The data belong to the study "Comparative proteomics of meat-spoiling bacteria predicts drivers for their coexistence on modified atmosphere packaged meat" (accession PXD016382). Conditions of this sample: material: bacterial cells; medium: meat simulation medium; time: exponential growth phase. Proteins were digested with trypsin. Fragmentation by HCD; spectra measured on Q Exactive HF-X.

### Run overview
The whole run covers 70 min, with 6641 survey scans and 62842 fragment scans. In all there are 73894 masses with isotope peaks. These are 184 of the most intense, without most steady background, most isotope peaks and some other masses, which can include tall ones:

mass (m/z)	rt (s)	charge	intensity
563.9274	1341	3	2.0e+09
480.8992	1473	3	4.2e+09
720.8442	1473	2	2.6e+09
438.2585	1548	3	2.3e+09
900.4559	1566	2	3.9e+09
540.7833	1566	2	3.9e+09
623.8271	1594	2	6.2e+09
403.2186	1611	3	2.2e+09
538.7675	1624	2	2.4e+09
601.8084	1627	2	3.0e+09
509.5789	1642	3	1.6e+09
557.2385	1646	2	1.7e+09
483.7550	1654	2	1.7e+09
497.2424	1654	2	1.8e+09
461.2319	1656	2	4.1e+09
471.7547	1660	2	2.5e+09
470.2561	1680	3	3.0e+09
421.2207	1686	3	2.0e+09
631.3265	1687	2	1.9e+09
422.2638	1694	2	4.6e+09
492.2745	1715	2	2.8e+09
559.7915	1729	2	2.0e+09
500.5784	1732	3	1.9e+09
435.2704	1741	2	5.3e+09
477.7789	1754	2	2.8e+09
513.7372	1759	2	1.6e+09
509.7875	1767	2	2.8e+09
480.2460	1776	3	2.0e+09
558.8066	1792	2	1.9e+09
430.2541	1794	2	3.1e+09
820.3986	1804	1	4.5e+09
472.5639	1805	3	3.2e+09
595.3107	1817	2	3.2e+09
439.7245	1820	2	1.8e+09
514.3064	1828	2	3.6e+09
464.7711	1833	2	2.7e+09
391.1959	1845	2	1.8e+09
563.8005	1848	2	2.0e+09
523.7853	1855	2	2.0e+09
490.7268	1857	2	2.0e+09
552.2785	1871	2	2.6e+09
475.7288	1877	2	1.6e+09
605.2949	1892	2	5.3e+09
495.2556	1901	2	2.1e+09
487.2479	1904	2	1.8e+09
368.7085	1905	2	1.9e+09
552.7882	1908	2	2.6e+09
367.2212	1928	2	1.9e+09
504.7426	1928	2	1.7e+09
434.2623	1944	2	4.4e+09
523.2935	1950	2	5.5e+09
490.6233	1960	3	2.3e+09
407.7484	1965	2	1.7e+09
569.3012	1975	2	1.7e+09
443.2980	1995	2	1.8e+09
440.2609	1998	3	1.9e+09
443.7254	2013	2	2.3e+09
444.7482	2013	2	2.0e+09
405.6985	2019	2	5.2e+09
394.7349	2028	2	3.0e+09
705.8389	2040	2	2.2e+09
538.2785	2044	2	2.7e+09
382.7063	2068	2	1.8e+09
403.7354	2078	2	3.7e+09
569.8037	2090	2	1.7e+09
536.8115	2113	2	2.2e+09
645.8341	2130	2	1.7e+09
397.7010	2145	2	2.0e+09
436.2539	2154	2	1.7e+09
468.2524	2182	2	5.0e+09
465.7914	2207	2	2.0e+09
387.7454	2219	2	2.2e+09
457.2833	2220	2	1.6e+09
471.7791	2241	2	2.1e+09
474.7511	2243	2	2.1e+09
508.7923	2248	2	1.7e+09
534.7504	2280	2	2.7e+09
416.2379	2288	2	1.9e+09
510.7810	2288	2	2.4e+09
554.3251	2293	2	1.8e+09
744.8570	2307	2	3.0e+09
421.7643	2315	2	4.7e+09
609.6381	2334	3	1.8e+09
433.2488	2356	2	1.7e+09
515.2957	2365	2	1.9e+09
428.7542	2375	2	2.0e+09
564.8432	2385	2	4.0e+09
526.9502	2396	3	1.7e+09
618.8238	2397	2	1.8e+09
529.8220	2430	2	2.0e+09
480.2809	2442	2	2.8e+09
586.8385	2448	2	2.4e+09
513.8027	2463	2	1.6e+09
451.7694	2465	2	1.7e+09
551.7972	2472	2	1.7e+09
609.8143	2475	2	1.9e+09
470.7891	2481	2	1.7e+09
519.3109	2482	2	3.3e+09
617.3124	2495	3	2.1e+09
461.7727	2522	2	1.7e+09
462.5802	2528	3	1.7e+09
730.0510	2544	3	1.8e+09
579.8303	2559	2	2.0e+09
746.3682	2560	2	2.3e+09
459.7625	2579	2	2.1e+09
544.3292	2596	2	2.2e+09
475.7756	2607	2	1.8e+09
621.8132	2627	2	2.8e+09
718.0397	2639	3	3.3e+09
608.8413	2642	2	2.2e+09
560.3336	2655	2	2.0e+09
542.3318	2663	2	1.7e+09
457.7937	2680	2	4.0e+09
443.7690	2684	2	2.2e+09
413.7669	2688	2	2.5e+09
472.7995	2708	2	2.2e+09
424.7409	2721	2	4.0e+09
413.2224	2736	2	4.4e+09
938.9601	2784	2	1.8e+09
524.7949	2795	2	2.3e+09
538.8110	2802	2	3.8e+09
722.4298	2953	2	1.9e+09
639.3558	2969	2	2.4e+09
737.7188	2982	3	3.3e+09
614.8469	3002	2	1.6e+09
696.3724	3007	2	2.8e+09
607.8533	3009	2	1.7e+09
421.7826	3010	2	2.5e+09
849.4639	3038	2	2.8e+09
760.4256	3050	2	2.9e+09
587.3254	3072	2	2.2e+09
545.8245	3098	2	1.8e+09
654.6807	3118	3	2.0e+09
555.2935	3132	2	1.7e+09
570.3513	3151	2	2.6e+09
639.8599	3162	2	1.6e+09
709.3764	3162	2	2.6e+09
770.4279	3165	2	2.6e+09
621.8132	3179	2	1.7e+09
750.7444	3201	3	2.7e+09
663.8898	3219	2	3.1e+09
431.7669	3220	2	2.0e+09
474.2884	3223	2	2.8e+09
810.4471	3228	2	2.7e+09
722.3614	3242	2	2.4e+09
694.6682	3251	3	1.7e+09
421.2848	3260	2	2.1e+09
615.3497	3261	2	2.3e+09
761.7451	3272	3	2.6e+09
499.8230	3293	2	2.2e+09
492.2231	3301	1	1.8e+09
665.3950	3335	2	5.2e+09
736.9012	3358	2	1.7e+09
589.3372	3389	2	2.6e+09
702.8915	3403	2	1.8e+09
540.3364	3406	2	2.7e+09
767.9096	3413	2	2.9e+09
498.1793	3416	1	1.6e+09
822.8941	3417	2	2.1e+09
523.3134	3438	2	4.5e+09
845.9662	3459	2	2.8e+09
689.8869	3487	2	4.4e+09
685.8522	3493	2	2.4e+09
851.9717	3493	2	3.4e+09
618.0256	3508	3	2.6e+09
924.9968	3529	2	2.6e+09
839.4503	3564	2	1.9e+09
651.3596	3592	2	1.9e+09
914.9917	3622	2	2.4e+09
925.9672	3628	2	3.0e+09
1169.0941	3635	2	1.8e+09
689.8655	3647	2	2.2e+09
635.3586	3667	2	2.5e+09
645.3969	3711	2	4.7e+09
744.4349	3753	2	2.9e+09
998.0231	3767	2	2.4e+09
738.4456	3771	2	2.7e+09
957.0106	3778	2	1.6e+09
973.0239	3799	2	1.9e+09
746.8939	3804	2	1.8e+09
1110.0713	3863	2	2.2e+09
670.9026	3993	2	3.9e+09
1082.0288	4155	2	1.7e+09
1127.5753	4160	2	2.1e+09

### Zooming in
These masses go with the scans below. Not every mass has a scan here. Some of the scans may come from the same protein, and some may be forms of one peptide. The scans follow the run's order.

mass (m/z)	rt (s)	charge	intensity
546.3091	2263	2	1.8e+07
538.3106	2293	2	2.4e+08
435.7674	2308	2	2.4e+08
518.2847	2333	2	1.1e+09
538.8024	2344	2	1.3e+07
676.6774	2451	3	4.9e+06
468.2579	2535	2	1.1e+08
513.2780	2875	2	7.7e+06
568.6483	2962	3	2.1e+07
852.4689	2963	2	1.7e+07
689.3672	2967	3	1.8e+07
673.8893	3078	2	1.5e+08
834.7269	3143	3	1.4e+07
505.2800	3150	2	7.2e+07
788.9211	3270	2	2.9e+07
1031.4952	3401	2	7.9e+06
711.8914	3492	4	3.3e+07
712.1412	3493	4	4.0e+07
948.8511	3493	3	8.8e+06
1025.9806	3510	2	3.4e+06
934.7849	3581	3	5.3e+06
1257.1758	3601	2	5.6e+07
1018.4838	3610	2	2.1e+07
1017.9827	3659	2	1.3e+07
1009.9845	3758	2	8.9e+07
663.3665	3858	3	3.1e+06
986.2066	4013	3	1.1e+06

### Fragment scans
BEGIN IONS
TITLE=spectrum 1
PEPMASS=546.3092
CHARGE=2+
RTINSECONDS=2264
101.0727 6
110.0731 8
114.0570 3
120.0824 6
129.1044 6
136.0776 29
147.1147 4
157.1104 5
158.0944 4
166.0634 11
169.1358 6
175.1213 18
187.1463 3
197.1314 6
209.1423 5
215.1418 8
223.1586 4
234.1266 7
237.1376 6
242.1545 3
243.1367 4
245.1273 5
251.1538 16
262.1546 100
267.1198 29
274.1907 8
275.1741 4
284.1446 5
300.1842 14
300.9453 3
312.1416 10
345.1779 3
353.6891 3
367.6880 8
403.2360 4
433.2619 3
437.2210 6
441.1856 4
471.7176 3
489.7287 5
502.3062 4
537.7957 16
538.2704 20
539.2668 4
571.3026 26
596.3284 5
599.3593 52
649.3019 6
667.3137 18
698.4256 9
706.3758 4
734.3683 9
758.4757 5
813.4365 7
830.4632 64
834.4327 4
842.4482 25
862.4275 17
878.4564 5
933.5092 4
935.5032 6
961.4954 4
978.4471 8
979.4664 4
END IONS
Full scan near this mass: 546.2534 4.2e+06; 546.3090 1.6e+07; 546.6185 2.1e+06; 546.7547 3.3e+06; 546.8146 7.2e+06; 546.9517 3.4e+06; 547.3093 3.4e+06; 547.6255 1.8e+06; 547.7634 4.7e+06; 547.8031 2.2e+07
Assigned peaks: {"imm(F)": 120.0824, "y1-H2O": 157.1104, "y1-NH3": 158.0944, "y1": 175.1213, "y2-NH3": 245.1273, "y2": 262.1546, "internal-AIAF": 403.2360, "precursor-NH3++": 537.7957, "b8-NH3": 813.4365, "b8": 830.4632, "y9": 935.5032}
Matches:
#1 RGVAIAFDSR	fairly confident
From: Phosphoglucomutase (RAK27_08770, A0AAW9K4Y3)

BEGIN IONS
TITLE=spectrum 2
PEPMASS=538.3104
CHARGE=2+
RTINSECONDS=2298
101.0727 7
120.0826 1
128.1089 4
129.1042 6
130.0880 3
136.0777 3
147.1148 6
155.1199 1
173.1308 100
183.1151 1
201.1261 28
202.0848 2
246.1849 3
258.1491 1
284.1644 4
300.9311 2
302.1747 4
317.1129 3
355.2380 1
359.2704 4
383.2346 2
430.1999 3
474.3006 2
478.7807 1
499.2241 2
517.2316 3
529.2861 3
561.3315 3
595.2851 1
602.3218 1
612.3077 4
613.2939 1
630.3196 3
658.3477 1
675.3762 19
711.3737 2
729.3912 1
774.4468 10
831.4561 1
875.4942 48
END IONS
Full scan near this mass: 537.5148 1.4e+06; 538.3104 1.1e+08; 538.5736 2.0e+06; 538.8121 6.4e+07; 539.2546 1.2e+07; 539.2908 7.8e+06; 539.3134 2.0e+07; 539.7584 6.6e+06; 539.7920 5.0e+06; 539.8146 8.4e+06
Assigned peaks: {"y1-H2O": 129.1042, "y1-NH3": 130.0880, "y1": 147.1148, "a2": 173.1308, "b2-H2O": 183.1151, "b2": 201.1261, "internal-NS": 202.0848, "y2": 246.1849, "b3-H2O": 284.1644, "b3": 302.1747, "internal-NSD": 317.1129, "y3": 359.2704, "b4-H2O": 383.2346, "internal-NSDL": 430.1999, "y4": 474.3006, "y9-H2O++": 478.7807, "y5": 561.3315, "b6": 602.3218, "y6-NH3": 658.3477, "y6": 675.3762, "y7": 774.4468, "y8": 875.4942}
Matches:
#1 TVTVNSDLVK	confident
From: Phosphoglucomutase (RAK27_08770, A0AAW9K4Y3)

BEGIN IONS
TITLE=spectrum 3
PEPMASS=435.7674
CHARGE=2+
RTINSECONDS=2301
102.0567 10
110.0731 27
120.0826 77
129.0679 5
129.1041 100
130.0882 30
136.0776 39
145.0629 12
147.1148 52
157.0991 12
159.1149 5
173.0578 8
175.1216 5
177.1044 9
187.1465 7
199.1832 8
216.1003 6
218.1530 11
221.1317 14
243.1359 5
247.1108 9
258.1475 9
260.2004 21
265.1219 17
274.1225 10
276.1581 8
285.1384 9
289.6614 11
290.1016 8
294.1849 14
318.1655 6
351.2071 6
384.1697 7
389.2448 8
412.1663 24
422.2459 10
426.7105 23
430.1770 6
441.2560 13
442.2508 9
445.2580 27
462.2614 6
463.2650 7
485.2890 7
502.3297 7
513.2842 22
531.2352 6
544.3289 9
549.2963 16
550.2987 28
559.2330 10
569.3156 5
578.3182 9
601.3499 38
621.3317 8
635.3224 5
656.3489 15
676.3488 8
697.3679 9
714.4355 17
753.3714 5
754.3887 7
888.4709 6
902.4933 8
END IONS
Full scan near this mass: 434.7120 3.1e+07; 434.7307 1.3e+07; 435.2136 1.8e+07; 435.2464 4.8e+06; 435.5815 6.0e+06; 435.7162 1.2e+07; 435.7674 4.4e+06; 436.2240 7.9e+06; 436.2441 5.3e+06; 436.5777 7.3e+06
Assigned peaks: {"a2": 129.1041, "b2": 157.0991, "y1": 175.1216, "y4": 445.2580, "y5": 544.3289, "y6": 601.3499, "y7": 714.4355}
Matches:
#1 GVLGVGVNR	confident
From: Phosphoglucomutase (RAK27_08770, A0AAW9K4Y3)

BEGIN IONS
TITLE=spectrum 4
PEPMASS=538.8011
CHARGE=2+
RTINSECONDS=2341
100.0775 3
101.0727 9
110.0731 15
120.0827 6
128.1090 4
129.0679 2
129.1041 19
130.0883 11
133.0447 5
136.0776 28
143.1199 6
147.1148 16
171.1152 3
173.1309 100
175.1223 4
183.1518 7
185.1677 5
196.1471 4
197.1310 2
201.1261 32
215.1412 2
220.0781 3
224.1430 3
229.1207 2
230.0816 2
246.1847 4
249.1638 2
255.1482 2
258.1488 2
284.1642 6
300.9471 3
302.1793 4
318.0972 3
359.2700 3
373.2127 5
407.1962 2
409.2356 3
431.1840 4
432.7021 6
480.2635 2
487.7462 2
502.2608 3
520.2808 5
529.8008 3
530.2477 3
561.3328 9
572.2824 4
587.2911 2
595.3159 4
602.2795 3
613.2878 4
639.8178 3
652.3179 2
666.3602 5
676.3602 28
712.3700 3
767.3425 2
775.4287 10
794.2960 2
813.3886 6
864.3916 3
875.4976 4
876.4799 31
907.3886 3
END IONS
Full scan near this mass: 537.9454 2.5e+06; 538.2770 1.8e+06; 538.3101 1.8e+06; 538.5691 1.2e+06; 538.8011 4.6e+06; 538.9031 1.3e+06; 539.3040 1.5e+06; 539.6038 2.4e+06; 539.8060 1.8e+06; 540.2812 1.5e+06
Against scan 2, the neutral mass is about 0.98 Da heavier. Recurring here: that scan's b2, y1, y2, y3 and y5. Moved by the same mass: scan 2's y6 to 676.3602, y7 to 775.4287, y8 to 876.4799.
Assigned peaks: {"y1-H2O": 129.1041, "y1-NH3": 130.0883, "y1": 147.1148, "a2": 173.1309, "b2": 201.1261, "internal-DL": 229.1207, "y2": 246.1847, "b3-H2O": 284.1642, "internal-N[Deamidated]SD": 318.0972, "y3": 359.2700, "internal-N[Deamidated]SDL": 431.1840, "precursor-H2O++": 529.8008, "y5": 561.3328, "y6": 676.3602, "y7": 775.4287, "y8": 876.4799}
Matches:
#1 TVTVN[Deamidated]SDLVK	confident
From: Phosphoglucomutase (RAK27_08770, A0AAW9K4Y3)

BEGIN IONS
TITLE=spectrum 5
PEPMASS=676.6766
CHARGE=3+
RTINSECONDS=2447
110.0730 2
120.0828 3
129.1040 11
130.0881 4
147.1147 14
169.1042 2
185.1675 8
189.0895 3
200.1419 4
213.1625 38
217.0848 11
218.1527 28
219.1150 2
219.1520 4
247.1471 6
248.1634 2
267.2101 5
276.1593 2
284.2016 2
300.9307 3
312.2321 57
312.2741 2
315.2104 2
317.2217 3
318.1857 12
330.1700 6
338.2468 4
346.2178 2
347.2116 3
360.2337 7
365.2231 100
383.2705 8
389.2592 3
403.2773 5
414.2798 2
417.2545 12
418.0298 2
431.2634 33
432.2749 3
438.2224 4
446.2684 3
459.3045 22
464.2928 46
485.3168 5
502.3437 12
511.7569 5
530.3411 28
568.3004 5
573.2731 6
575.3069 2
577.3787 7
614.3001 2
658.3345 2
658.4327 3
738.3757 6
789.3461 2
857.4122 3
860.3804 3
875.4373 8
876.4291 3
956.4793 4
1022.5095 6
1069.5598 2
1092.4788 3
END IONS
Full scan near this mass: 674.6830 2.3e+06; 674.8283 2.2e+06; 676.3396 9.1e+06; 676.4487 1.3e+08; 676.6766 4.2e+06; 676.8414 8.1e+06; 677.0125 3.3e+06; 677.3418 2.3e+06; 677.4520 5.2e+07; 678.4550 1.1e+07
Assigned peaks: {"y5": 573.2731, "y7": 789.3461, "b8": 857.4122, "y8": 860.3804, "b9": 956.4793, "b10": 1069.5598}
Matches:
#1 LGEKENADVLVATDPDADR	fairly confident
From: Phosphoglucomutase (RAK27_08770, A0AAW9K4Y3)
Probable second peptide in the scan: SEIFHYEEGIK [z=2] - y1 147.1147, b2 217.0848, y3 317.2217, b3 330.1700, y4 446.2684, y5 575.3069, b5 614.3001, y6 738.3757, y7 875.4373, y8 1022.5095, b9 1092.4788

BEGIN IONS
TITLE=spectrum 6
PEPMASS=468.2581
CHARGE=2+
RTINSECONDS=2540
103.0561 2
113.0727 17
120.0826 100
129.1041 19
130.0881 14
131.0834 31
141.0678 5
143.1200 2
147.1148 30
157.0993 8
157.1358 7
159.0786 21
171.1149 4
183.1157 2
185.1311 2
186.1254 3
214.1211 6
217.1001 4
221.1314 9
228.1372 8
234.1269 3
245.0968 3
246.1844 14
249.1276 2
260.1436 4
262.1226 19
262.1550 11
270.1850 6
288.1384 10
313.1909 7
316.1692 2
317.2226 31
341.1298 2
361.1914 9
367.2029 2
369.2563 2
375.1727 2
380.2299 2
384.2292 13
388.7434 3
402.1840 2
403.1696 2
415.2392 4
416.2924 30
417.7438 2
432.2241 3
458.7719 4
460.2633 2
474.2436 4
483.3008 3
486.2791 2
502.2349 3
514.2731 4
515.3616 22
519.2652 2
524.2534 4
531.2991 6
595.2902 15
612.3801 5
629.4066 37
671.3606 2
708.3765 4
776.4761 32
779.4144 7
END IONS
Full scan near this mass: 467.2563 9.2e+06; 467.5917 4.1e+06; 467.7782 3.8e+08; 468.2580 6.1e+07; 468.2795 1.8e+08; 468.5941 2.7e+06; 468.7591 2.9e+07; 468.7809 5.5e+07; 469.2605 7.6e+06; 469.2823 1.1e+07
Assigned peaks: {"imm(F)": 120.0826, "a2": 129.1041, "b2": 157.0993, "b3": 228.1372, "y2": 262.1550, "y4": 524.2534, "y5": 595.2902, "y6": 708.3765, "y7": 779.4144}
Matches:
#1 GVAIAFDSR	confident
From: Phosphoglucomutase (RAK27_08770, A0AAW9K4Y3)
Probable second peptide in the scan: GTFNVVAVK [z=2] - y1 147.1148, b2 159.0786, y2 246.1844, y3 317.2226, y4 416.2924, y5 515.3616, b5 519.2652, y6 629.4066, y7 776.4761

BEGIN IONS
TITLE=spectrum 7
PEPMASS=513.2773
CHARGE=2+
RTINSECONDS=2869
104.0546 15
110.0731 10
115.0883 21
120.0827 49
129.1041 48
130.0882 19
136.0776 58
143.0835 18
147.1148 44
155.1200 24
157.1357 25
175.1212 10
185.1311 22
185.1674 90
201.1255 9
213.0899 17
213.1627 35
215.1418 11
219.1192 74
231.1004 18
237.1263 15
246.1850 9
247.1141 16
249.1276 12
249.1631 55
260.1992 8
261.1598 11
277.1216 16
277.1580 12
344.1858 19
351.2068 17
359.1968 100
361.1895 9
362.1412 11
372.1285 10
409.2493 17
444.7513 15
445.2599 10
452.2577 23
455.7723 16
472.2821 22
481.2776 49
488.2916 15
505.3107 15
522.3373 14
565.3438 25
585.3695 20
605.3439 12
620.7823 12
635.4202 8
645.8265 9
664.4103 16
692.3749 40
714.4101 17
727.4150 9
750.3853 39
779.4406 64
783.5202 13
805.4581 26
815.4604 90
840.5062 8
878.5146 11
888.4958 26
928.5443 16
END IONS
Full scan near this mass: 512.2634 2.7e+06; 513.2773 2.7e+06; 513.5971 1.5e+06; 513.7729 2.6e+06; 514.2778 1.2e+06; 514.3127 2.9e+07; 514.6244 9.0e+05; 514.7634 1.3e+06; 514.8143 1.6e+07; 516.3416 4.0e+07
Assigned peaks: {"imm(M)": 104.0546, "imm(F)": 120.0827, "y1-H2O": 129.1041, "y1-NH3": 130.0882, "y1": 147.1148, "a2": 219.1192, "b2": 247.1141, "y2-NH3": 277.1580, "y3": 351.2068, "b3": 362.1412, "y4": 452.2577, "precursor-CH4SO++": 481.2776, "y5": 565.3438, "y6": 664.4103, "y7": 779.4406, "y8": 878.5146}
Matches:
#1 M[Oxidation]VDVLTGFK	confident
From: Phosphoglucomutase (RAK27_08770, A0AAW9K4Y3)

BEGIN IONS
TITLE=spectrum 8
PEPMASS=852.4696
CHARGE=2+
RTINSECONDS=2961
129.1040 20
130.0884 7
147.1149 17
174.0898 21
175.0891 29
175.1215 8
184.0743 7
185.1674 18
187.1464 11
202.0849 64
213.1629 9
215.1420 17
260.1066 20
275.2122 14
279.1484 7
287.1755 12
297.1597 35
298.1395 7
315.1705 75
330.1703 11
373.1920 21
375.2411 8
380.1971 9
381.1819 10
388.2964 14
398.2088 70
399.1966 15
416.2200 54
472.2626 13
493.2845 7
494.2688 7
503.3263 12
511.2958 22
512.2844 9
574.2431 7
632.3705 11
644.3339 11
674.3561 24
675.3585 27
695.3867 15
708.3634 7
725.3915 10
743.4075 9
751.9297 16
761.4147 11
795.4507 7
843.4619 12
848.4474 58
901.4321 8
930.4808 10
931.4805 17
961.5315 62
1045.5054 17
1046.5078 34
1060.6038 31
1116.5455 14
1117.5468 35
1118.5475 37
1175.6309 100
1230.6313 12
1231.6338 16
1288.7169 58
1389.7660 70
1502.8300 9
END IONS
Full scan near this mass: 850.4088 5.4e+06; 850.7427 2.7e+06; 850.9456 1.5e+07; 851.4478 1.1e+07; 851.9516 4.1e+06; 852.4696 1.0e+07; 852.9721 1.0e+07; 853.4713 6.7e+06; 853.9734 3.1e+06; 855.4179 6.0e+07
Assigned peaks: {"y1-H2O": 129.1040, "y1-NH3": 130.0884, "y1": 147.1149, "a2": 174.0898, "b2-H2O": 184.0743, "internal-VL-CO": 185.1674, "internal-LT-CO": 187.1464, "b2": 202.0849, "internal-VL": 213.1629, "internal-LT": 215.1420, "y2": 275.2122, "a3": 287.1755, "b3-H2O": 297.1597, "b3": 315.1705, "internal-TID": 330.1703, "y3": 388.2964, "b4-H2O": 398.2088, "b4-NH3": 399.1966, "b4": 416.2200, "y8-H2O++": 472.2626, "y4": 503.3263, "b5-H2O": 511.2958, "y5": 632.3705, "b6": 644.3339, "y12++": 695.3867, "b7-H2O": 725.3915, "b7": 743.4075, "y13++": 751.9297, "y6": 761.4147, "y14++": 795.4507, "precursor-H2O++": 843.4619, "y7": 848.4474, "y8": 961.5315, "y9": 1060.6038, "y10": 1175.6309, "y11": 1288.7169, "y12": 1389.7660}
Matches:
#1 NSLTIDVLSEEDLKK	confident
From: Phosphoglucomutase (RAK27_08770, A0AAW9K4Y3)

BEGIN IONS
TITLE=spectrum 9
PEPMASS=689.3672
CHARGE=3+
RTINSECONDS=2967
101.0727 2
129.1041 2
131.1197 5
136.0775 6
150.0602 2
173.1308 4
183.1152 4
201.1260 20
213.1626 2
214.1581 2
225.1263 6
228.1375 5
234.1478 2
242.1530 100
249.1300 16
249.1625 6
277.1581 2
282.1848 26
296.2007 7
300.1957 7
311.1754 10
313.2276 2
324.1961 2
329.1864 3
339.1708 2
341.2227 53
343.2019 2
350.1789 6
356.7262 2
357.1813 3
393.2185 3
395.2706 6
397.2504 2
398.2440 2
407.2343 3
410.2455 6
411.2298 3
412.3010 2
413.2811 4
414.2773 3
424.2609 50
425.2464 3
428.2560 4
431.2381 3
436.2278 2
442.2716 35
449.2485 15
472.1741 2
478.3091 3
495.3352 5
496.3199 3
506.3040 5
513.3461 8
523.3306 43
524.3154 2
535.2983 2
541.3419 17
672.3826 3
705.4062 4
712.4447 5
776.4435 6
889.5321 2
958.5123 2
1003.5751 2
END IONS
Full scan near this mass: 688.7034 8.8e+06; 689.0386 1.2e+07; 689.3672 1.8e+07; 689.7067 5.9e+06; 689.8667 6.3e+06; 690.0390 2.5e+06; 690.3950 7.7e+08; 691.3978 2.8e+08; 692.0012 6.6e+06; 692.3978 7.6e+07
Assigned peaks: no assignments
Matches: not identified

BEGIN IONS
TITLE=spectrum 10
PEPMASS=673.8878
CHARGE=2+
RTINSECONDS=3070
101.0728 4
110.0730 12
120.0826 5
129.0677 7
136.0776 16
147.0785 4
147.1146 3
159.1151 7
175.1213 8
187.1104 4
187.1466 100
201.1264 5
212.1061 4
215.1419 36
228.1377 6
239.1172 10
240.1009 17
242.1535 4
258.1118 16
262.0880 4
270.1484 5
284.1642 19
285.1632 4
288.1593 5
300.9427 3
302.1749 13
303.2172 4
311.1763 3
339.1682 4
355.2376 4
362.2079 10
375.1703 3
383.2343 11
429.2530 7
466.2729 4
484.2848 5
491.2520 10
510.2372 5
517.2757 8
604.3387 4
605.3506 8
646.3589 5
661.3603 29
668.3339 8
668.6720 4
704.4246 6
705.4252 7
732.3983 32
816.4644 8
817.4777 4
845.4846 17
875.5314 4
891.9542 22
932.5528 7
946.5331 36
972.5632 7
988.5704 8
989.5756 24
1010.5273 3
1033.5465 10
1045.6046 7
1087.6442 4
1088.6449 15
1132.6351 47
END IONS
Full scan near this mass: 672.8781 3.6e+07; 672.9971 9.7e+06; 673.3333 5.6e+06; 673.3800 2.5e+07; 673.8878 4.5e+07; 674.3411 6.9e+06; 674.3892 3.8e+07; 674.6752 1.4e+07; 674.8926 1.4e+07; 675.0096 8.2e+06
Assigned peaks: {"internal-AG-CO": 101.0728, "internal-AG": 129.0677, "y1": 147.1146, "internal-SV-CO": 159.1151, "internal-SV": 187.1104, "a2": 187.1466, "y2-NH3": 201.1264, "b2": 215.1419, "internal-LAG": 242.1535, "b3-H2O": 284.1642, "y3-NH3": 288.1593, "b3": 302.1749, "internal-LAGI": 355.2376, "y4": 362.2079, "b4-H2O": 383.2343, "b5-H2O": 484.2848, "y5": 491.2520, "y6": 604.3387, "y7": 661.3603, "y8": 732.3983, "y9": 845.4846, "y10": 946.5331, "y11": 1045.6046, "y12": 1132.6351}
Matches:
#1 TISVTLAGIEGSAK	confident
From: Phosphoglucomutase (RAK27_08770, A0AAW9K4Y3)
Probable second peptide in the scan: EQVGGGLVTVMVR [z=2] - y1 175.1213, b2 258.1118, y5 605.3506, y6 704.4246, y10 988.5704, y11 1087.6442

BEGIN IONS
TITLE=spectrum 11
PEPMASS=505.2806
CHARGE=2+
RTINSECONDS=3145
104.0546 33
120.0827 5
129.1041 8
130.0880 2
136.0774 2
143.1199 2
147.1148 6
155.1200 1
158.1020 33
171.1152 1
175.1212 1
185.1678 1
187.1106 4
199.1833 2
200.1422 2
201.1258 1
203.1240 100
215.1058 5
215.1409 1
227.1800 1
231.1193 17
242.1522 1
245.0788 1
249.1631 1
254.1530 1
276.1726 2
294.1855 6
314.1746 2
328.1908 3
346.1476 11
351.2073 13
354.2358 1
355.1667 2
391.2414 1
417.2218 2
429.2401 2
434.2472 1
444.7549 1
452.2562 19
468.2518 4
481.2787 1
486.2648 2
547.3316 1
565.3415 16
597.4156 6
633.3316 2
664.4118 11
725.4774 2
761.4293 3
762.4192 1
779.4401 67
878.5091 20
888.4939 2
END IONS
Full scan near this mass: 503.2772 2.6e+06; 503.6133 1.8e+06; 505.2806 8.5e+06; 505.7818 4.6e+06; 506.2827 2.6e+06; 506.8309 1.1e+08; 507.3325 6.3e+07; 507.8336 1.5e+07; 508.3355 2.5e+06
Relative to scan 7, this peptide measures about 15.99 Da lighter. Recurring here: that scan's y1, y3, y4, y5, y6, y7 and y8. Moved by the same mass: scan 7's b2 to 231.1193, b3 to 346.1476.
Assigned peaks: {"imm(M)": 104.0546, "imm(F)": 120.0827, "y1-H2O": 129.1041, "y1-NH3": 130.0880, "y1": 147.1148, "internal-VD-CO": 187.1106, "a2": 203.1240, "internal-VD": 215.1058, "internal-LT": 215.1409, "b2": 231.1193, "y2-H2O": 276.1726, "y2": 294.1855, "internal-VDV": 314.1746, "internal-DVL": 328.1908, "b3": 346.1476, "y3": 351.2073, "internal-DVLT": 429.2401, "y4-H2O": 434.2472, "y4": 452.2562, "y5-H2O": 547.3316, "y5": 565.3415, "y6": 664.4118, "y7-H2O": 761.4293, "y7-NH3": 762.4192, "y7": 779.4401, "y8": 878.5091}
Matches:
#1 MVDVLTGFK	confident
From: Phosphoglucomutase (RAK27_08770, A0AAW9K4Y3)

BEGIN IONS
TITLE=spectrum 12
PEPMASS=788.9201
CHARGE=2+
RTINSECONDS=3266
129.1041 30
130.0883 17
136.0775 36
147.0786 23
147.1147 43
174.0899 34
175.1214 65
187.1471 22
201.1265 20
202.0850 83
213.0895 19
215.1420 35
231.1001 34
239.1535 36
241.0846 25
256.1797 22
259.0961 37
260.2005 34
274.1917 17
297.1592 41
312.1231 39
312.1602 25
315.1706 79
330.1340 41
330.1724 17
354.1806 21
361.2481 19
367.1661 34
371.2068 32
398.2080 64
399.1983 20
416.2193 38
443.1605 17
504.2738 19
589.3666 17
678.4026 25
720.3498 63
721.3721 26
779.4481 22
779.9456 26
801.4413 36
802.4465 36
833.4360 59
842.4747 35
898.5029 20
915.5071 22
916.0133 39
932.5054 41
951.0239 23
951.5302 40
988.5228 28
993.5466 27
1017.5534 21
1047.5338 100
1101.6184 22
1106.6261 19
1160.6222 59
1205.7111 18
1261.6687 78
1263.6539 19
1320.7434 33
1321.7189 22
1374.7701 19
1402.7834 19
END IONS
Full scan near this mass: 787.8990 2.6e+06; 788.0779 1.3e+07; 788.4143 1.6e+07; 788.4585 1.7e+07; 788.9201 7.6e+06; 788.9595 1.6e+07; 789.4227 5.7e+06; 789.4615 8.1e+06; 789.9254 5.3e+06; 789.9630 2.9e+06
Assigned peaks: {"y1-H2O": 129.1041, "y1-NH3": 130.0883, "y1": 147.1147, "a2": 174.0899, "b2": 202.0850, "y2": 260.2005, "b3-H2O": 297.1592, "internal-TID-H2O": 312.1602, "b3": 315.1706, "internal-TID": 330.1724, "b4-H2O": 398.2080, "b4": 416.2193, "y4": 504.2738, "y6": 720.3498, "y7": 833.4360, "y8": 932.5054, "y9": 1047.5338, "y10": 1160.6222, "y11": 1261.6687}
Matches:
#1 NSLTIDVLSEEDLK via the M+1 peak	confident
From: Phosphoglucomutase (RAK27_08770, A0AAW9K4Y3)

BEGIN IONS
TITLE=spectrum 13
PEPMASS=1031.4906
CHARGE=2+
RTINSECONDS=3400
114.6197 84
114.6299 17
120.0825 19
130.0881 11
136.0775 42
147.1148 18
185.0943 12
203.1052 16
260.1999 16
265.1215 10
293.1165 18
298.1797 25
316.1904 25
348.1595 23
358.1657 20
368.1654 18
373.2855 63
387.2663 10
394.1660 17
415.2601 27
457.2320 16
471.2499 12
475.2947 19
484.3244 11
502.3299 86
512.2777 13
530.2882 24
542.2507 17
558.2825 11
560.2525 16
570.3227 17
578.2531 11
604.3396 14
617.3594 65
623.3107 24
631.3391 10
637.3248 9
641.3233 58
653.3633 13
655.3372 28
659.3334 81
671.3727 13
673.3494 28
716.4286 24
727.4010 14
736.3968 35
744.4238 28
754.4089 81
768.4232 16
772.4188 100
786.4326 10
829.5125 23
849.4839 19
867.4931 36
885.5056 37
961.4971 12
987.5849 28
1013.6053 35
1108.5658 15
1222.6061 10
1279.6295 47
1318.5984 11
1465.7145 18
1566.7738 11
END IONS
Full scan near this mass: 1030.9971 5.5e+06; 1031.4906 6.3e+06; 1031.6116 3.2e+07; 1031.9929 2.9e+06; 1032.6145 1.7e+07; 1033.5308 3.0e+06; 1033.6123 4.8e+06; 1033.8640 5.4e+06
Assigned peaks: {"imm(F)": 120.0825, "y1-NH3": 130.0881, "imm(Y)": 136.0775, "y1": 147.1148, "b2-H2O": 185.0943, "b2": 203.1052, "y2": 260.1999, "b3-H2O": 348.1595, "y4": 475.2947, "b5-H2O": 578.2531, "y5": 604.3396, "y8": 961.4971, "y9": 1108.5658, "y10": 1222.6061, "y11": 1279.6295, "y12": 1465.7145, "y13": 1566.7738}
Matches:
#1 TTYETWGNFEDLETNLK via the M+1 peak	confident
From: Phosphoglucomutase (RAK27_08770, A0AAW9K4Y3)

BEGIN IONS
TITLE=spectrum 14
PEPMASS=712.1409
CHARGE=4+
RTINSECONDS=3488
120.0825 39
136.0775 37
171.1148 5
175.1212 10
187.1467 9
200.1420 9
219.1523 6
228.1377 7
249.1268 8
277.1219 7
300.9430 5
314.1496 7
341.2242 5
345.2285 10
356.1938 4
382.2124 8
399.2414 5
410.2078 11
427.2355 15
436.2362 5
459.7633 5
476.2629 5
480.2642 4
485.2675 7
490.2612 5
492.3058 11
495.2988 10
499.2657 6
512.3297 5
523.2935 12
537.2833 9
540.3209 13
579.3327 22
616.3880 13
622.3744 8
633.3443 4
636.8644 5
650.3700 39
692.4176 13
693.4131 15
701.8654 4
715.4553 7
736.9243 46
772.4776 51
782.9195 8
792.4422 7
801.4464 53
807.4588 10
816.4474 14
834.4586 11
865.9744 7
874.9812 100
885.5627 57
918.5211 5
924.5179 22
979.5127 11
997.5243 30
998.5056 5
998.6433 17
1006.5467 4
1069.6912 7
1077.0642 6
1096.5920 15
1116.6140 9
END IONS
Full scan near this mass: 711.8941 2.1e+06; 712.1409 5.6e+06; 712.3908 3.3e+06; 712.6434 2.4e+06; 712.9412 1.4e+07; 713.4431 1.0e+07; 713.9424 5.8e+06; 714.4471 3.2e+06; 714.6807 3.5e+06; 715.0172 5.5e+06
Assigned peaks: {"imm(F)": 120.0825, "imm(Y)": 136.0775, "internal-LG": 171.1148, "y1": 175.1212, "a2": 187.1467, "internal-FE-CO": 249.1268, "internal-FE": 277.1219, "y3": 345.2285, "y8++": 459.7633, "b5": 480.2642, "b10-H2O++": 490.2612, "b10++": 499.2657, "b6": 537.2833, "y5": 579.3327, "a7": 622.3744, "y11++": 636.8644, "b7": 650.3700, "y6": 692.4176, "y12++": 693.4131, "y13++": 736.9243, "y14-H2O++": 792.4422, "y14++": 801.4464, "b9-H2O": 816.4474, "b9": 834.4586, "y15-H2O++": 865.9744, "y15++": 874.9812, "y8": 918.5211, "y16++": 924.5179, "b10-H2O": 979.5127, "b10": 997.5243, "b20++": 1077.0642, "b11": 1096.5920, "y10": 1116.6140}
Matches:
#1 TLGAHGIPSYVFESLRPTPELSFAVR via the M+1 peak	confident
From: Phosphoglucomutase (RAK27_08770, A0AAW9K4Y3)

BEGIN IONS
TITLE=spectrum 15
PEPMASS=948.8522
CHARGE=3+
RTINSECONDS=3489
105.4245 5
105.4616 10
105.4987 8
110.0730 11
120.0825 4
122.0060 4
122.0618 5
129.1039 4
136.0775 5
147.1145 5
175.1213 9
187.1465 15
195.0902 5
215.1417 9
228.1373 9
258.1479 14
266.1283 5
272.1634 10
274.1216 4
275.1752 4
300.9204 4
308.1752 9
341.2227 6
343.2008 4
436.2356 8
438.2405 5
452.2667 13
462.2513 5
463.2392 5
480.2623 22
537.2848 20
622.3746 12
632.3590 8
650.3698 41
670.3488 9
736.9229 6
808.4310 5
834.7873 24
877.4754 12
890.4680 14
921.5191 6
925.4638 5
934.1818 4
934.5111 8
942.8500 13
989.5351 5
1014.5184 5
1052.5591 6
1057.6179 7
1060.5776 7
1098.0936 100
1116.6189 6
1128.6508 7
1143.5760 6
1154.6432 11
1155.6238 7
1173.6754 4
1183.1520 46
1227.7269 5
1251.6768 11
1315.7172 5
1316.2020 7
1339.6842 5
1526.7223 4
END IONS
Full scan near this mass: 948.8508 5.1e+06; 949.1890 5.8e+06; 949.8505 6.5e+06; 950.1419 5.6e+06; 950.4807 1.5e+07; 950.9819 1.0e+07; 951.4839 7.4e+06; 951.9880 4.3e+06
Assigned peaks: {"imm(H)": 110.0730, "imm(F)": 120.0825, "imm(Y)": 136.0775, "y1": 175.1213, "a2": 187.1465, "internal-HG": 195.0902, "b2": 215.1417, "internal-GAH": 266.1283, "b3": 272.1634, "internal-HGI": 308.1752, "b4": 343.2008, "a5": 452.2667, "b5-H2O": 462.2513, "b5": 480.2623, "b6": 537.2848, "a7": 622.3746, "b7-H2O": 632.3590, "b7": 650.3698, "y13++": 736.9229, "y24+++": 877.4754, "precursor-H2O+++": 942.8500, "y19++": 1098.0936, "y10": 1116.6189, "y20++": 1154.6432, "y21++": 1183.1520, "y22++": 1251.6768, "y24++": 1315.7172}
Matches:
#1 TLGAHGIPSYVFESLRPTPELSFAVR	fairly confident
From: Phosphoglucomutase (RAK27_08770, A0AAW9K4Y3)
Probable second peptide in the scan: SGLLNDNMMLEQLYQK [z=2] - y1 147.1145, b3 258.1479, y2 275.1752, y3 438.2405, y6 808.4310, y7 921.5191, y8 1052.5591, y12 1526.7223

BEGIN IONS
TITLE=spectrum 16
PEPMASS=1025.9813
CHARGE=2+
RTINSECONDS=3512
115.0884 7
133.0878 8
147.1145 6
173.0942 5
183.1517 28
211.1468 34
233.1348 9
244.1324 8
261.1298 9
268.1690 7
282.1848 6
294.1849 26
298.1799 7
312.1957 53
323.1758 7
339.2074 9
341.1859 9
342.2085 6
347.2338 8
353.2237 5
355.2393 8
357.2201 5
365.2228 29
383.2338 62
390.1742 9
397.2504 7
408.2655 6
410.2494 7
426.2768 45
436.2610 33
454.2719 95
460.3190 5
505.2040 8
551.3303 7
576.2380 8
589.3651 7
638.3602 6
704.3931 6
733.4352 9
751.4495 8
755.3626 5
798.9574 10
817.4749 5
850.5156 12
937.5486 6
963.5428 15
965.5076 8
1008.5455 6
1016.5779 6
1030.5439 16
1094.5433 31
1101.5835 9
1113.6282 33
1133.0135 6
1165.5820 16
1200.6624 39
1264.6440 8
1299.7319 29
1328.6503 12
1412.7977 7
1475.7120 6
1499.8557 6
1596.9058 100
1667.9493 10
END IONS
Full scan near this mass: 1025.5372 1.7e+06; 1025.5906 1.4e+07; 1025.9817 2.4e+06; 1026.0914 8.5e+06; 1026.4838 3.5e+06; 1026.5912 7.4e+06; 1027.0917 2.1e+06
Assigned peaks: {"a2": 233.1348, "b2": 261.1298, "b3": 390.1742, "b4": 505.2040, "b5": 576.2380, "y7": 755.3626, "y10-CH4SO": 1030.5439, "y10": 1094.5433, "y11-CH4SO": 1101.5835, "y11": 1165.5820, "y12-CH4SO": 1264.6440, "y12": 1328.6503, "y13": 1475.7120}
Matches:
#1 M[Oxidation]LEDAFYAPLEFGTAGM[Oxidation]R	fairly confident
From: Phosphoglucomutase (RAK27_08770, A0AAW9K4Y3)

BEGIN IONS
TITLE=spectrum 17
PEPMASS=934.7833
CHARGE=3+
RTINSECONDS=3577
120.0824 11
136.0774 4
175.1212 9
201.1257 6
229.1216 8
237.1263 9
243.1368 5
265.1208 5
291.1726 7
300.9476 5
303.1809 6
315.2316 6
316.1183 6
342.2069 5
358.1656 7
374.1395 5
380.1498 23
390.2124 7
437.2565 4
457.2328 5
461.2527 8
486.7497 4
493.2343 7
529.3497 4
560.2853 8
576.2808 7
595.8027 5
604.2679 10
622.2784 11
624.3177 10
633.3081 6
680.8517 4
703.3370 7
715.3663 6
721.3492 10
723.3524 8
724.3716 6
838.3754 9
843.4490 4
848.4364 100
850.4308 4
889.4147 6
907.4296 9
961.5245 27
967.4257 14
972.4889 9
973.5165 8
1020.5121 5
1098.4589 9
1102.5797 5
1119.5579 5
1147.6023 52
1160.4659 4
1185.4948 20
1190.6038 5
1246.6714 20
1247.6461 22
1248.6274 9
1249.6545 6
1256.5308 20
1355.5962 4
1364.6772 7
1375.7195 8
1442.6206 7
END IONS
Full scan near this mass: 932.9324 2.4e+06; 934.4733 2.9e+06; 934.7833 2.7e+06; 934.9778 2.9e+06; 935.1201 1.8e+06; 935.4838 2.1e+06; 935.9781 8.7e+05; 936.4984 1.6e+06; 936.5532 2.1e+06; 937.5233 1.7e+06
Assigned peaks: {"imm(F)": 120.0824, "y1": 175.1212, "y2": 303.1809, "y3": 390.2124, "y4": 461.2527, "b8++": 486.7497, "b9++": 560.2853, "y5": 576.2808, "b10++": 595.8027, "b11++": 624.3177, "b5": 633.3081, "b12++": 680.8517, "b13-H2O++": 715.3663, "y6": 723.3524, "b13++": 724.3716, "y7": 838.3754, "b7": 843.4490, "y17-NH3++": 907.4296, "y8": 967.4257, "b8": 972.4889, "y9": 1098.4589, "b9": 1119.5579, "y10": 1185.4948, "b10": 1190.6038, "y11": 1256.5308, "y12": 1355.5962, "y13": 1442.6206}
Matches:
#1 FREEAPIEFAGISVASMEDFDASQR	confident
From: Phosphoglucomutase (RAK27_08770, A0AAW9K4Y3)

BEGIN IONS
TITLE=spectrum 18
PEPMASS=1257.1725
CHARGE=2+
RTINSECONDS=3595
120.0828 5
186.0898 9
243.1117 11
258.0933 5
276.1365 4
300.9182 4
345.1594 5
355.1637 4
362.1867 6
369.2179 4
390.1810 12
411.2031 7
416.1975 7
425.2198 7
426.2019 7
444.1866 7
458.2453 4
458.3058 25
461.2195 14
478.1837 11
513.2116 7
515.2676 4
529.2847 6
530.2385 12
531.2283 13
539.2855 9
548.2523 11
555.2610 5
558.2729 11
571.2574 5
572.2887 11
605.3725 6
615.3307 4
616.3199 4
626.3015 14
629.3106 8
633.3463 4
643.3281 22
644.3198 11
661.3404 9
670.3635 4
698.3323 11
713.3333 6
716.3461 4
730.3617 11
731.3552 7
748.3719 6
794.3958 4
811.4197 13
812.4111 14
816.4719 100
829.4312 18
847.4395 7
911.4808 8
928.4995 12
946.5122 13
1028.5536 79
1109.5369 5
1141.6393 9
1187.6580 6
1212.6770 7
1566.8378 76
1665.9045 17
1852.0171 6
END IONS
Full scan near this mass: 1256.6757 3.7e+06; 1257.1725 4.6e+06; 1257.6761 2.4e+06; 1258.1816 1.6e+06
Assigned peaks: {"imm(F)": 120.0828, "b2": 186.0898, "b3": 243.1117, "internal-AGF": 276.1365, "internal-PEQ": 355.1637, "a4": 362.1867, "b4": 390.1810, "internal-PEQA": 426.2019, "y4": 458.3058, "b5": 461.2195, "b6-H2O": 530.2385, "b6-NH3": 531.2283, "internal-PEQAI": 539.2855, "b6": 548.2523, "internal-PDPNF": 571.2574, "y5": 605.3725, "a7": 633.3463, "b7-H2O": 643.3281, "b7": 661.3404, "internal-PNFPTI": 670.3635, "b8-H2O": 730.3617, "b8": 748.3719, "y7": 816.4719, "b9-H2O": 829.4312, "b9": 847.4395, "b10-H2O": 928.4995, "b10": 946.5122, "y9": 1028.5536, "y10": 1141.6393, "y11": 1212.6770, "y14": 1566.8378, "y15": 1665.9045, "y17": 1852.0171}
Matches:
#1 NAGFASISVVPEQAIPDPNFPTIK via the M+1 peak	confident
From: Phosphoglucomutase (RAK27_08770, A0AAW9K4Y3)

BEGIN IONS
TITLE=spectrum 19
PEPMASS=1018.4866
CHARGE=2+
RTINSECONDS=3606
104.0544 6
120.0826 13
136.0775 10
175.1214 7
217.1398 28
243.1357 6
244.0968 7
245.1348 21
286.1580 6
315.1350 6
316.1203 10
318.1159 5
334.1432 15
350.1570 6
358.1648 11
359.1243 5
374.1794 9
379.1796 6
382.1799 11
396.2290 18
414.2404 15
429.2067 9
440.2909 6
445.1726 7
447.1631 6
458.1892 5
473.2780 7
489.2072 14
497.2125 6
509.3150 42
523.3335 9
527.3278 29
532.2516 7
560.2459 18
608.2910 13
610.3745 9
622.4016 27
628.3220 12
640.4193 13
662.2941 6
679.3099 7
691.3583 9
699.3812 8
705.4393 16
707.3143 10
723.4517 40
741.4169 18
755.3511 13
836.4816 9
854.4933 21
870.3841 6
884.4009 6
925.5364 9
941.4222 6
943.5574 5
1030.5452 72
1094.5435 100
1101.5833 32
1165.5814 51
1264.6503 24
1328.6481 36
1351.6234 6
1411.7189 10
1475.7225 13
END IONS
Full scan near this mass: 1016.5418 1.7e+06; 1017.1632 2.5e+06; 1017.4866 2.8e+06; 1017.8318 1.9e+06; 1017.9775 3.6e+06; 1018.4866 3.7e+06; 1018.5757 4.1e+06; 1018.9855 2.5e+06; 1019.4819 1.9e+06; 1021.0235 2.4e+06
Assigned peaks: {"imm(M)": 104.0544, "imm(F)": 120.0826, "imm(Y)": 136.0775, "y1": 175.1214, "a2": 217.1398, "b2": 245.1348, "internal-EDA": 316.1203, "internal-DAF": 334.1432, "internal-LED": 358.1648, "b3": 374.1794, "y3": 379.1796, "internal-AFY": 382.1799, "internal-LEDA": 429.2067, "b4": 489.2072, "internal-DAFY": 497.2125, "a5": 532.2516, "b5": 560.2459, "y6": 608.2910, "y7-CH4SO": 691.3583, "b6": 707.3143, "b7": 870.3841, "y8": 884.4009, "b8": 941.4222, "y10-CH4SO": 1030.5452, "y10": 1094.5435, "y11-CH4SO": 1101.5833, "y11": 1165.5814, "y12-CH4SO": 1264.6503, "y12": 1328.6481, "y13-CH4SO": 1411.7189, "y13": 1475.7225}
Matches:
#1 MLEDAFYAPLEFGTAGM[Oxidation]R via the M+1 peak	confident
From: Phosphoglucomutase (RAK27_08770, A0AAW9K4Y3)

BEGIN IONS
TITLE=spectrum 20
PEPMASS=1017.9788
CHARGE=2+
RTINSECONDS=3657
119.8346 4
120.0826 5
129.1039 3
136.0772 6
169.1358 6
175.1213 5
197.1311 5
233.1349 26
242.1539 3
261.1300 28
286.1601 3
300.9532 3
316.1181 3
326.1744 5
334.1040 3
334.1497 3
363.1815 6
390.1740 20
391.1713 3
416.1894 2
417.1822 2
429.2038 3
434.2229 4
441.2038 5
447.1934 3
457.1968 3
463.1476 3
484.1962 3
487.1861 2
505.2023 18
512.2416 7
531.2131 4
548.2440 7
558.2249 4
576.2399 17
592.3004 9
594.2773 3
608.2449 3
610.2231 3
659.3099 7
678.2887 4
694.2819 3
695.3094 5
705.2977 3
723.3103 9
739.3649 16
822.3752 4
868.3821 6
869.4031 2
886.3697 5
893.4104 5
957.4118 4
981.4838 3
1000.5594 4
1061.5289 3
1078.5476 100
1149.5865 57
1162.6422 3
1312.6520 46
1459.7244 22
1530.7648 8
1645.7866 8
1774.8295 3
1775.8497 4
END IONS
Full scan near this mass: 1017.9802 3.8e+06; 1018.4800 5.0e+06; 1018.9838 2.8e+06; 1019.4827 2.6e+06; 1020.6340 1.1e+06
Against scan 16, the neutral mass is about 16.00 Da lighter. The peaks in common include scan 16's b2, b3, b4 and b5. Moved by the same mass: that scan's y7 to 739.3649, y10 to 1078.5476, y11 to 1149.5865, y12 to 1312.6520, y13 to 1459.7244.
Assigned peaks: {"imm(F)": 120.0826, "imm(Y)": 136.0772, "y1": 175.1213, "b2-CH4SO": 197.1311, "a2": 233.1349, "b2": 261.1300, "internal-EDA": 316.1181, "b3-CH4SO": 326.1744, "y3": 363.1815, "b3": 390.1740, "internal-LEDA": 429.2038, "y4": 434.2229, "b4-CH4SO": 441.2038, "b4-H2O": 487.1861, "b4": 505.2023, "b5-CH4SO": 512.2416, "a5": 548.2440, "b5-H2O": 558.2249, "b5": 576.2399, "b6-CH4SO": 659.3099, "b6-H2O": 705.2977, "b6": 723.3103, "y7": 739.3649, "b7-CH4SO": 822.3752, "b7": 886.3697, "b8-CH4SO": 893.4104, "b8": 957.4118, "y10-NH3": 1061.5289, "y10": 1078.5476, "y11": 1149.5865, "y12": 1312.6520, "y13": 1459.7244, "y14": 1530.7648, "y15": 1645.7866, "y16": 1774.8295}
Matches:
#1 M[Oxidation]LEDAFYAPLEFGTAGMR	confident
From: Phosphoglucomutase (RAK27_08770, A0AAW9K4Y3)

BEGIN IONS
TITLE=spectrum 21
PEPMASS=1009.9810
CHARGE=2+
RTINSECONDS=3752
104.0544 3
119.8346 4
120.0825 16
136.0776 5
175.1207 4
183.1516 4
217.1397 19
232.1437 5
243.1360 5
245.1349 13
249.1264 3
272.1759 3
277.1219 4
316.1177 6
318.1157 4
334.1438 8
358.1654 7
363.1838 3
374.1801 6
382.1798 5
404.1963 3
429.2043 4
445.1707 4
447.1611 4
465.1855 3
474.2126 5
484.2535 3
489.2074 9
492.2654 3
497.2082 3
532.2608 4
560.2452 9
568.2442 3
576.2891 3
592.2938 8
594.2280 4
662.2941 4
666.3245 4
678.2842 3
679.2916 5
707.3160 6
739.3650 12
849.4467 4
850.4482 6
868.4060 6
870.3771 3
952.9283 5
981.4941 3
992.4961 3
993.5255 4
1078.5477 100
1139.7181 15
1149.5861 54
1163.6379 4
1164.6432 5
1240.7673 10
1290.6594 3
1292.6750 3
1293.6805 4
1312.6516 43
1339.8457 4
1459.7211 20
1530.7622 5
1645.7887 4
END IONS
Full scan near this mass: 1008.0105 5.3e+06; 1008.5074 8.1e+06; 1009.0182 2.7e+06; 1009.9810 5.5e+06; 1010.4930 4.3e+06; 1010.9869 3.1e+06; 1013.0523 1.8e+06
Relative to scan 20, this peptide measures about 16.00 Da lighter. Recurring here: that scan's y3, y7, y10, y11, y12, y13, y14 and y15. Shifted by that mass: that scan's b2 to 245.1349, b3 to 374.1801, b4 to 489.2074, b5 to 560.2452, b6 to 707.3160.
Assigned peaks: {"imm(M)": 104.0544, "imm(F)": 120.0825, "imm(Y)": 136.0776, "y1": 175.1207, "a2": 217.1397, "internal-LE": 243.1360, "b2": 245.1349, "internal-EF-CO": 249.1264, "internal-EF": 277.1219, "internal-EDA": 316.1177, "internal-DAF": 334.1438, "internal-LED": 358.1654, "y3": 363.1838, "b3": 374.1801, "internal-AFY": 382.1798, "internal-LEDA": 429.2043, "b4": 489.2074, "internal-DAFY": 497.2082, "b5": 560.2452, "y6": 592.2938, "b6": 707.3160, "y7": 739.3650, "y8": 868.4060, "b7": 870.3771, "y9": 981.4941, "y10": 1078.5477, "y11": 1149.5861, "y12": 1312.6516, "y13": 1459.7211, "y14": 1530.7622, "y15": 1645.7887}
Matches:
#1 MLEDAFYAPLEFGTAGMR	confident
From: Phosphoglucomutase (RAK27_08770, A0AAW9K4Y3)

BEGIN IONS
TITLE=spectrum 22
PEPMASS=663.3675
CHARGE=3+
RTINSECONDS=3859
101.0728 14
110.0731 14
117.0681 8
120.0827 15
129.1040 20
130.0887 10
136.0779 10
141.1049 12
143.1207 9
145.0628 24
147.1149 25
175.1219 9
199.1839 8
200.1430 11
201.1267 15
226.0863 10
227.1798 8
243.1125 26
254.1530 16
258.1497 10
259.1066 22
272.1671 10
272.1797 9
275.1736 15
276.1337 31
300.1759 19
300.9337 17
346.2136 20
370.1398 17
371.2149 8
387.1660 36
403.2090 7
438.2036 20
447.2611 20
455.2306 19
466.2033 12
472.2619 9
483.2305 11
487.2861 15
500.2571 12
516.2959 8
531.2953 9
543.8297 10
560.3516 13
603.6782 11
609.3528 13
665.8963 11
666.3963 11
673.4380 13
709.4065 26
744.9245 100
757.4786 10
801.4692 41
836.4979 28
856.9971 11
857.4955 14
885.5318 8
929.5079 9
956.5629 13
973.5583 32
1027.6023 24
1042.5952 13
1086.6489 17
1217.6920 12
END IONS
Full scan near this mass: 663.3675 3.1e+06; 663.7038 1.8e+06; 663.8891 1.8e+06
Assigned peaks: {"imm(Q)": 101.0728, "imm(H)": 110.0731, "a2": 117.0681, "y1-H2O": 129.1040, "y1-NH3": 130.0887, "imm(Y)": 136.0779, "b2": 145.0628, "y1": 147.1149, "internal-LL-CO": 199.1839, "internal-SL": 201.1267, "internal-LL": 227.1798, "internal-NQ": 243.1125, "y2-NH3": 258.1497, "b3": 259.1066, "y5-NH3++": 272.1671, "y2": 275.1736, "y3": 346.2136, "b4-NH3": 370.1398, "b4": 387.1660, "internal-ASLM": 403.2090, "y4": 447.2611, "b5-NH3": 483.2305, "y8++": 487.2861, "b5": 500.2571, "y9++": 543.8297, "y5": 560.3516, "y10++": 609.3528, "y11++": 665.8963, "y11++ M+1": 666.3963, "y6": 673.4380, "y12++": 709.4065, "y13++": 744.9245, "y14++": 801.4692, "y7": 836.4979, "y15-NH3++": 856.9971, "y15-NH3++ M+1": 857.4955, "y8": 973.5583, "y9": 1086.6489, "y10": 1217.6920}
Matches:
#1 SGNQIASLMLHYLLTAQK	confident
From: Phosphoglucomutase (RAK27_08770, A0AAW9K4Y3)

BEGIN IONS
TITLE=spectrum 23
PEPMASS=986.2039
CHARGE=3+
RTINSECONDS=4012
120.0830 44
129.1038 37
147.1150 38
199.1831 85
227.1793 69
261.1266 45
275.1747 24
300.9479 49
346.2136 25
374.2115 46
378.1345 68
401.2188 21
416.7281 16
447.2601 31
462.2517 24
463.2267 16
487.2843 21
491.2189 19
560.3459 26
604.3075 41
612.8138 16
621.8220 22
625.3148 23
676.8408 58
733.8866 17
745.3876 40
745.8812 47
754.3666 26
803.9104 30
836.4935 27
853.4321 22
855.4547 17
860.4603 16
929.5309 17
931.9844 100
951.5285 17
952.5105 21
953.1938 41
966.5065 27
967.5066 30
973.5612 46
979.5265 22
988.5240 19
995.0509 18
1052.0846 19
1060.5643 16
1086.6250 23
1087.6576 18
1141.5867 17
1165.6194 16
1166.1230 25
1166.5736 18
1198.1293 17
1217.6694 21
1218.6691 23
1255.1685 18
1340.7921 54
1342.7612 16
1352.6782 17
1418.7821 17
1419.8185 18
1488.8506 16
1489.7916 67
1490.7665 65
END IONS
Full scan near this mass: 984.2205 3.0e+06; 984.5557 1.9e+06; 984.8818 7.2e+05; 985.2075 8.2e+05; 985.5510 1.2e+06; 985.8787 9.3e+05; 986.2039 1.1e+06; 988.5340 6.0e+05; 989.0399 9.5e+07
Assigned peaks: {"y1-H2O": 129.1038, "y1": 147.1150, "y2": 275.1747, "y3": 346.2136, "y4": 447.2601, "b5": 462.2517, "y8++": 487.2843, "y5": 560.3459, "b12-NH3++": 604.3075, "b12++": 612.8138, "b6": 625.3148, "b13++": 676.8408, "b7": 754.3666, "b16-NH3++": 803.9104, "y7": 836.4935, "b8": 853.4321, "b17-NH3++": 860.4603, "b9": 966.5065, "b9 M+1": 967.5066, "y8": 973.5612, "precursor-NH3+++": 979.5265, "y10": 1217.6694, "y10 M+1": 1218.6691, "b13": 1352.6782, "y26-H2O++": 1418.7821, "y13": 1488.8506}
Matches:
#1 VPAGHYEVLSGNQIASLMLHYLLTAQK via the M+3 peak	leaning
#2 VPAGHYEVLSGN[Deamidated]QIASLMLHYLLTAQK via the M+2 peak	doubtful
#3 VPAGHYEVLSGNQ[Deamidated]IASLMLHYLLTAQK via the M+2 peak	doubtful
Either deamidation, or the instrument picked a heavier isotope.
From: Phosphoglucomutase (RAK27_08770, A0AAW9K4Y3)

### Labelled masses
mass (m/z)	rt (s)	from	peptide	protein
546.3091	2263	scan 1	RGVAIAFDSR	Phosphoglucomutase (A0AAW9K4Y3)
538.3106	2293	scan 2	TVTVNSDLVK	Phosphoglucomutase (A0AAW9K4Y3)
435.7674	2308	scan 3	GVLGVGVNR	Phosphoglucomutase (A0AAW9K4Y3)
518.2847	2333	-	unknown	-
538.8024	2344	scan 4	TVTVN[Deamidated]SDLVK	Phosphoglucomutase (A0AAW9K4Y3)
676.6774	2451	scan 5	LGEKENADVLVATDPDADR	Phosphoglucomutase (A0AAW9K4Y3)
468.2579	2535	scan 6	GVAIAFDSR	Phosphoglucomutase (A0AAW9K4Y3)
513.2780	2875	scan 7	M[Oxidation]VDVLTGFK	Phosphoglucomutase (A0AAW9K4Y3)
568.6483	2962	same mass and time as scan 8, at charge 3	NSLTIDVLSEEDLKK	Phosphoglucomutase (A0AAW9K4Y3)
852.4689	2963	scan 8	NSLTIDVLSEEDLKK	Phosphoglucomutase (A0AAW9K4Y3)
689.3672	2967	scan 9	unknown	-
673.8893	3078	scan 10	TISVTLAGIEGSAK	Phosphoglucomutase (A0AAW9K4Y3)
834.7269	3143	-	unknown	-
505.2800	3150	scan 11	MVDVLTGFK	Phosphoglucomutase (A0AAW9K4Y3)
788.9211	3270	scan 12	NSLTIDVLSEEDLK via the M+1 peak	Phosphoglucomutase (A0AAW9K4Y3)
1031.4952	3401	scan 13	TTYETWGNFEDLETNLK via the M+1 peak	Phosphoglucomutase (A0AAW9K4Y3)
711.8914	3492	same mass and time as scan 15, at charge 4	TLGAHGIPSYVFESLRPTPELSFAVR	Phosphoglucomutase (A0AAW9K4Y3)
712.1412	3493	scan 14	TLGAHGIPSYVFESLRPTPELSFAVR via the M+1 peak	Phosphoglucomutase (A0AAW9K4Y3)
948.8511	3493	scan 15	TLGAHGIPSYVFESLRPTPELSFAVR	Phosphoglucomutase (A0AAW9K4Y3)
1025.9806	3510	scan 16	M[Oxidation]LEDAFYAPLEFGTAGM[Oxidation]R	Phosphoglucomutase (A0AAW9K4Y3)
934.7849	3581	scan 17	FREEAPIEFAGISVASMEDFDASQR	Phosphoglucomutase (A0AAW9K4Y3)
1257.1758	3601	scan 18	NAGFASISVVPEQAIPDPNFPTIK via the M+1 peak	Phosphoglucomutase (A0AAW9K4Y3)
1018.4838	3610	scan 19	MLEDAFYAPLEFGTAGM[Oxidation]R via the M+1 peak	Phosphoglucomutase (A0AAW9K4Y3)
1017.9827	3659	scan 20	M[Oxidation]LEDAFYAPLEFGTAGMR	Phosphoglucomutase (A0AAW9K4Y3)
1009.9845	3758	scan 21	MLEDAFYAPLEFGTAGMR	Phosphoglucomutase (A0AAW9K4Y3)
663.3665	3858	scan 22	SGNQIASLMLHYLLTAQK	Phosphoglucomutase (A0AAW9K4Y3)
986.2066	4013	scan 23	VPAGHYEVLSGNQIASLMLHYLLTAQK via the M+3 peak (uncertain)	Phosphoglucomutase (A0AAW9K4Y3)

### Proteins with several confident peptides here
- Scans 1, 2, 3, 4, 5, 6, 7, 8, 10, 11, 12, 13, 14, 15, 16, 17, 18, 19, 20, 21, 22 and 23: 16 peptides of Phosphoglucomutase (RAK27_08770, A0AAW9K4Y3). These scans cover residues 5-21, 33-59, 86-95, 108-133, 182-196, 217-226, 253-276, 292-310, 317-343, 375-383, 460-473 and 481-505 of its 575 residues.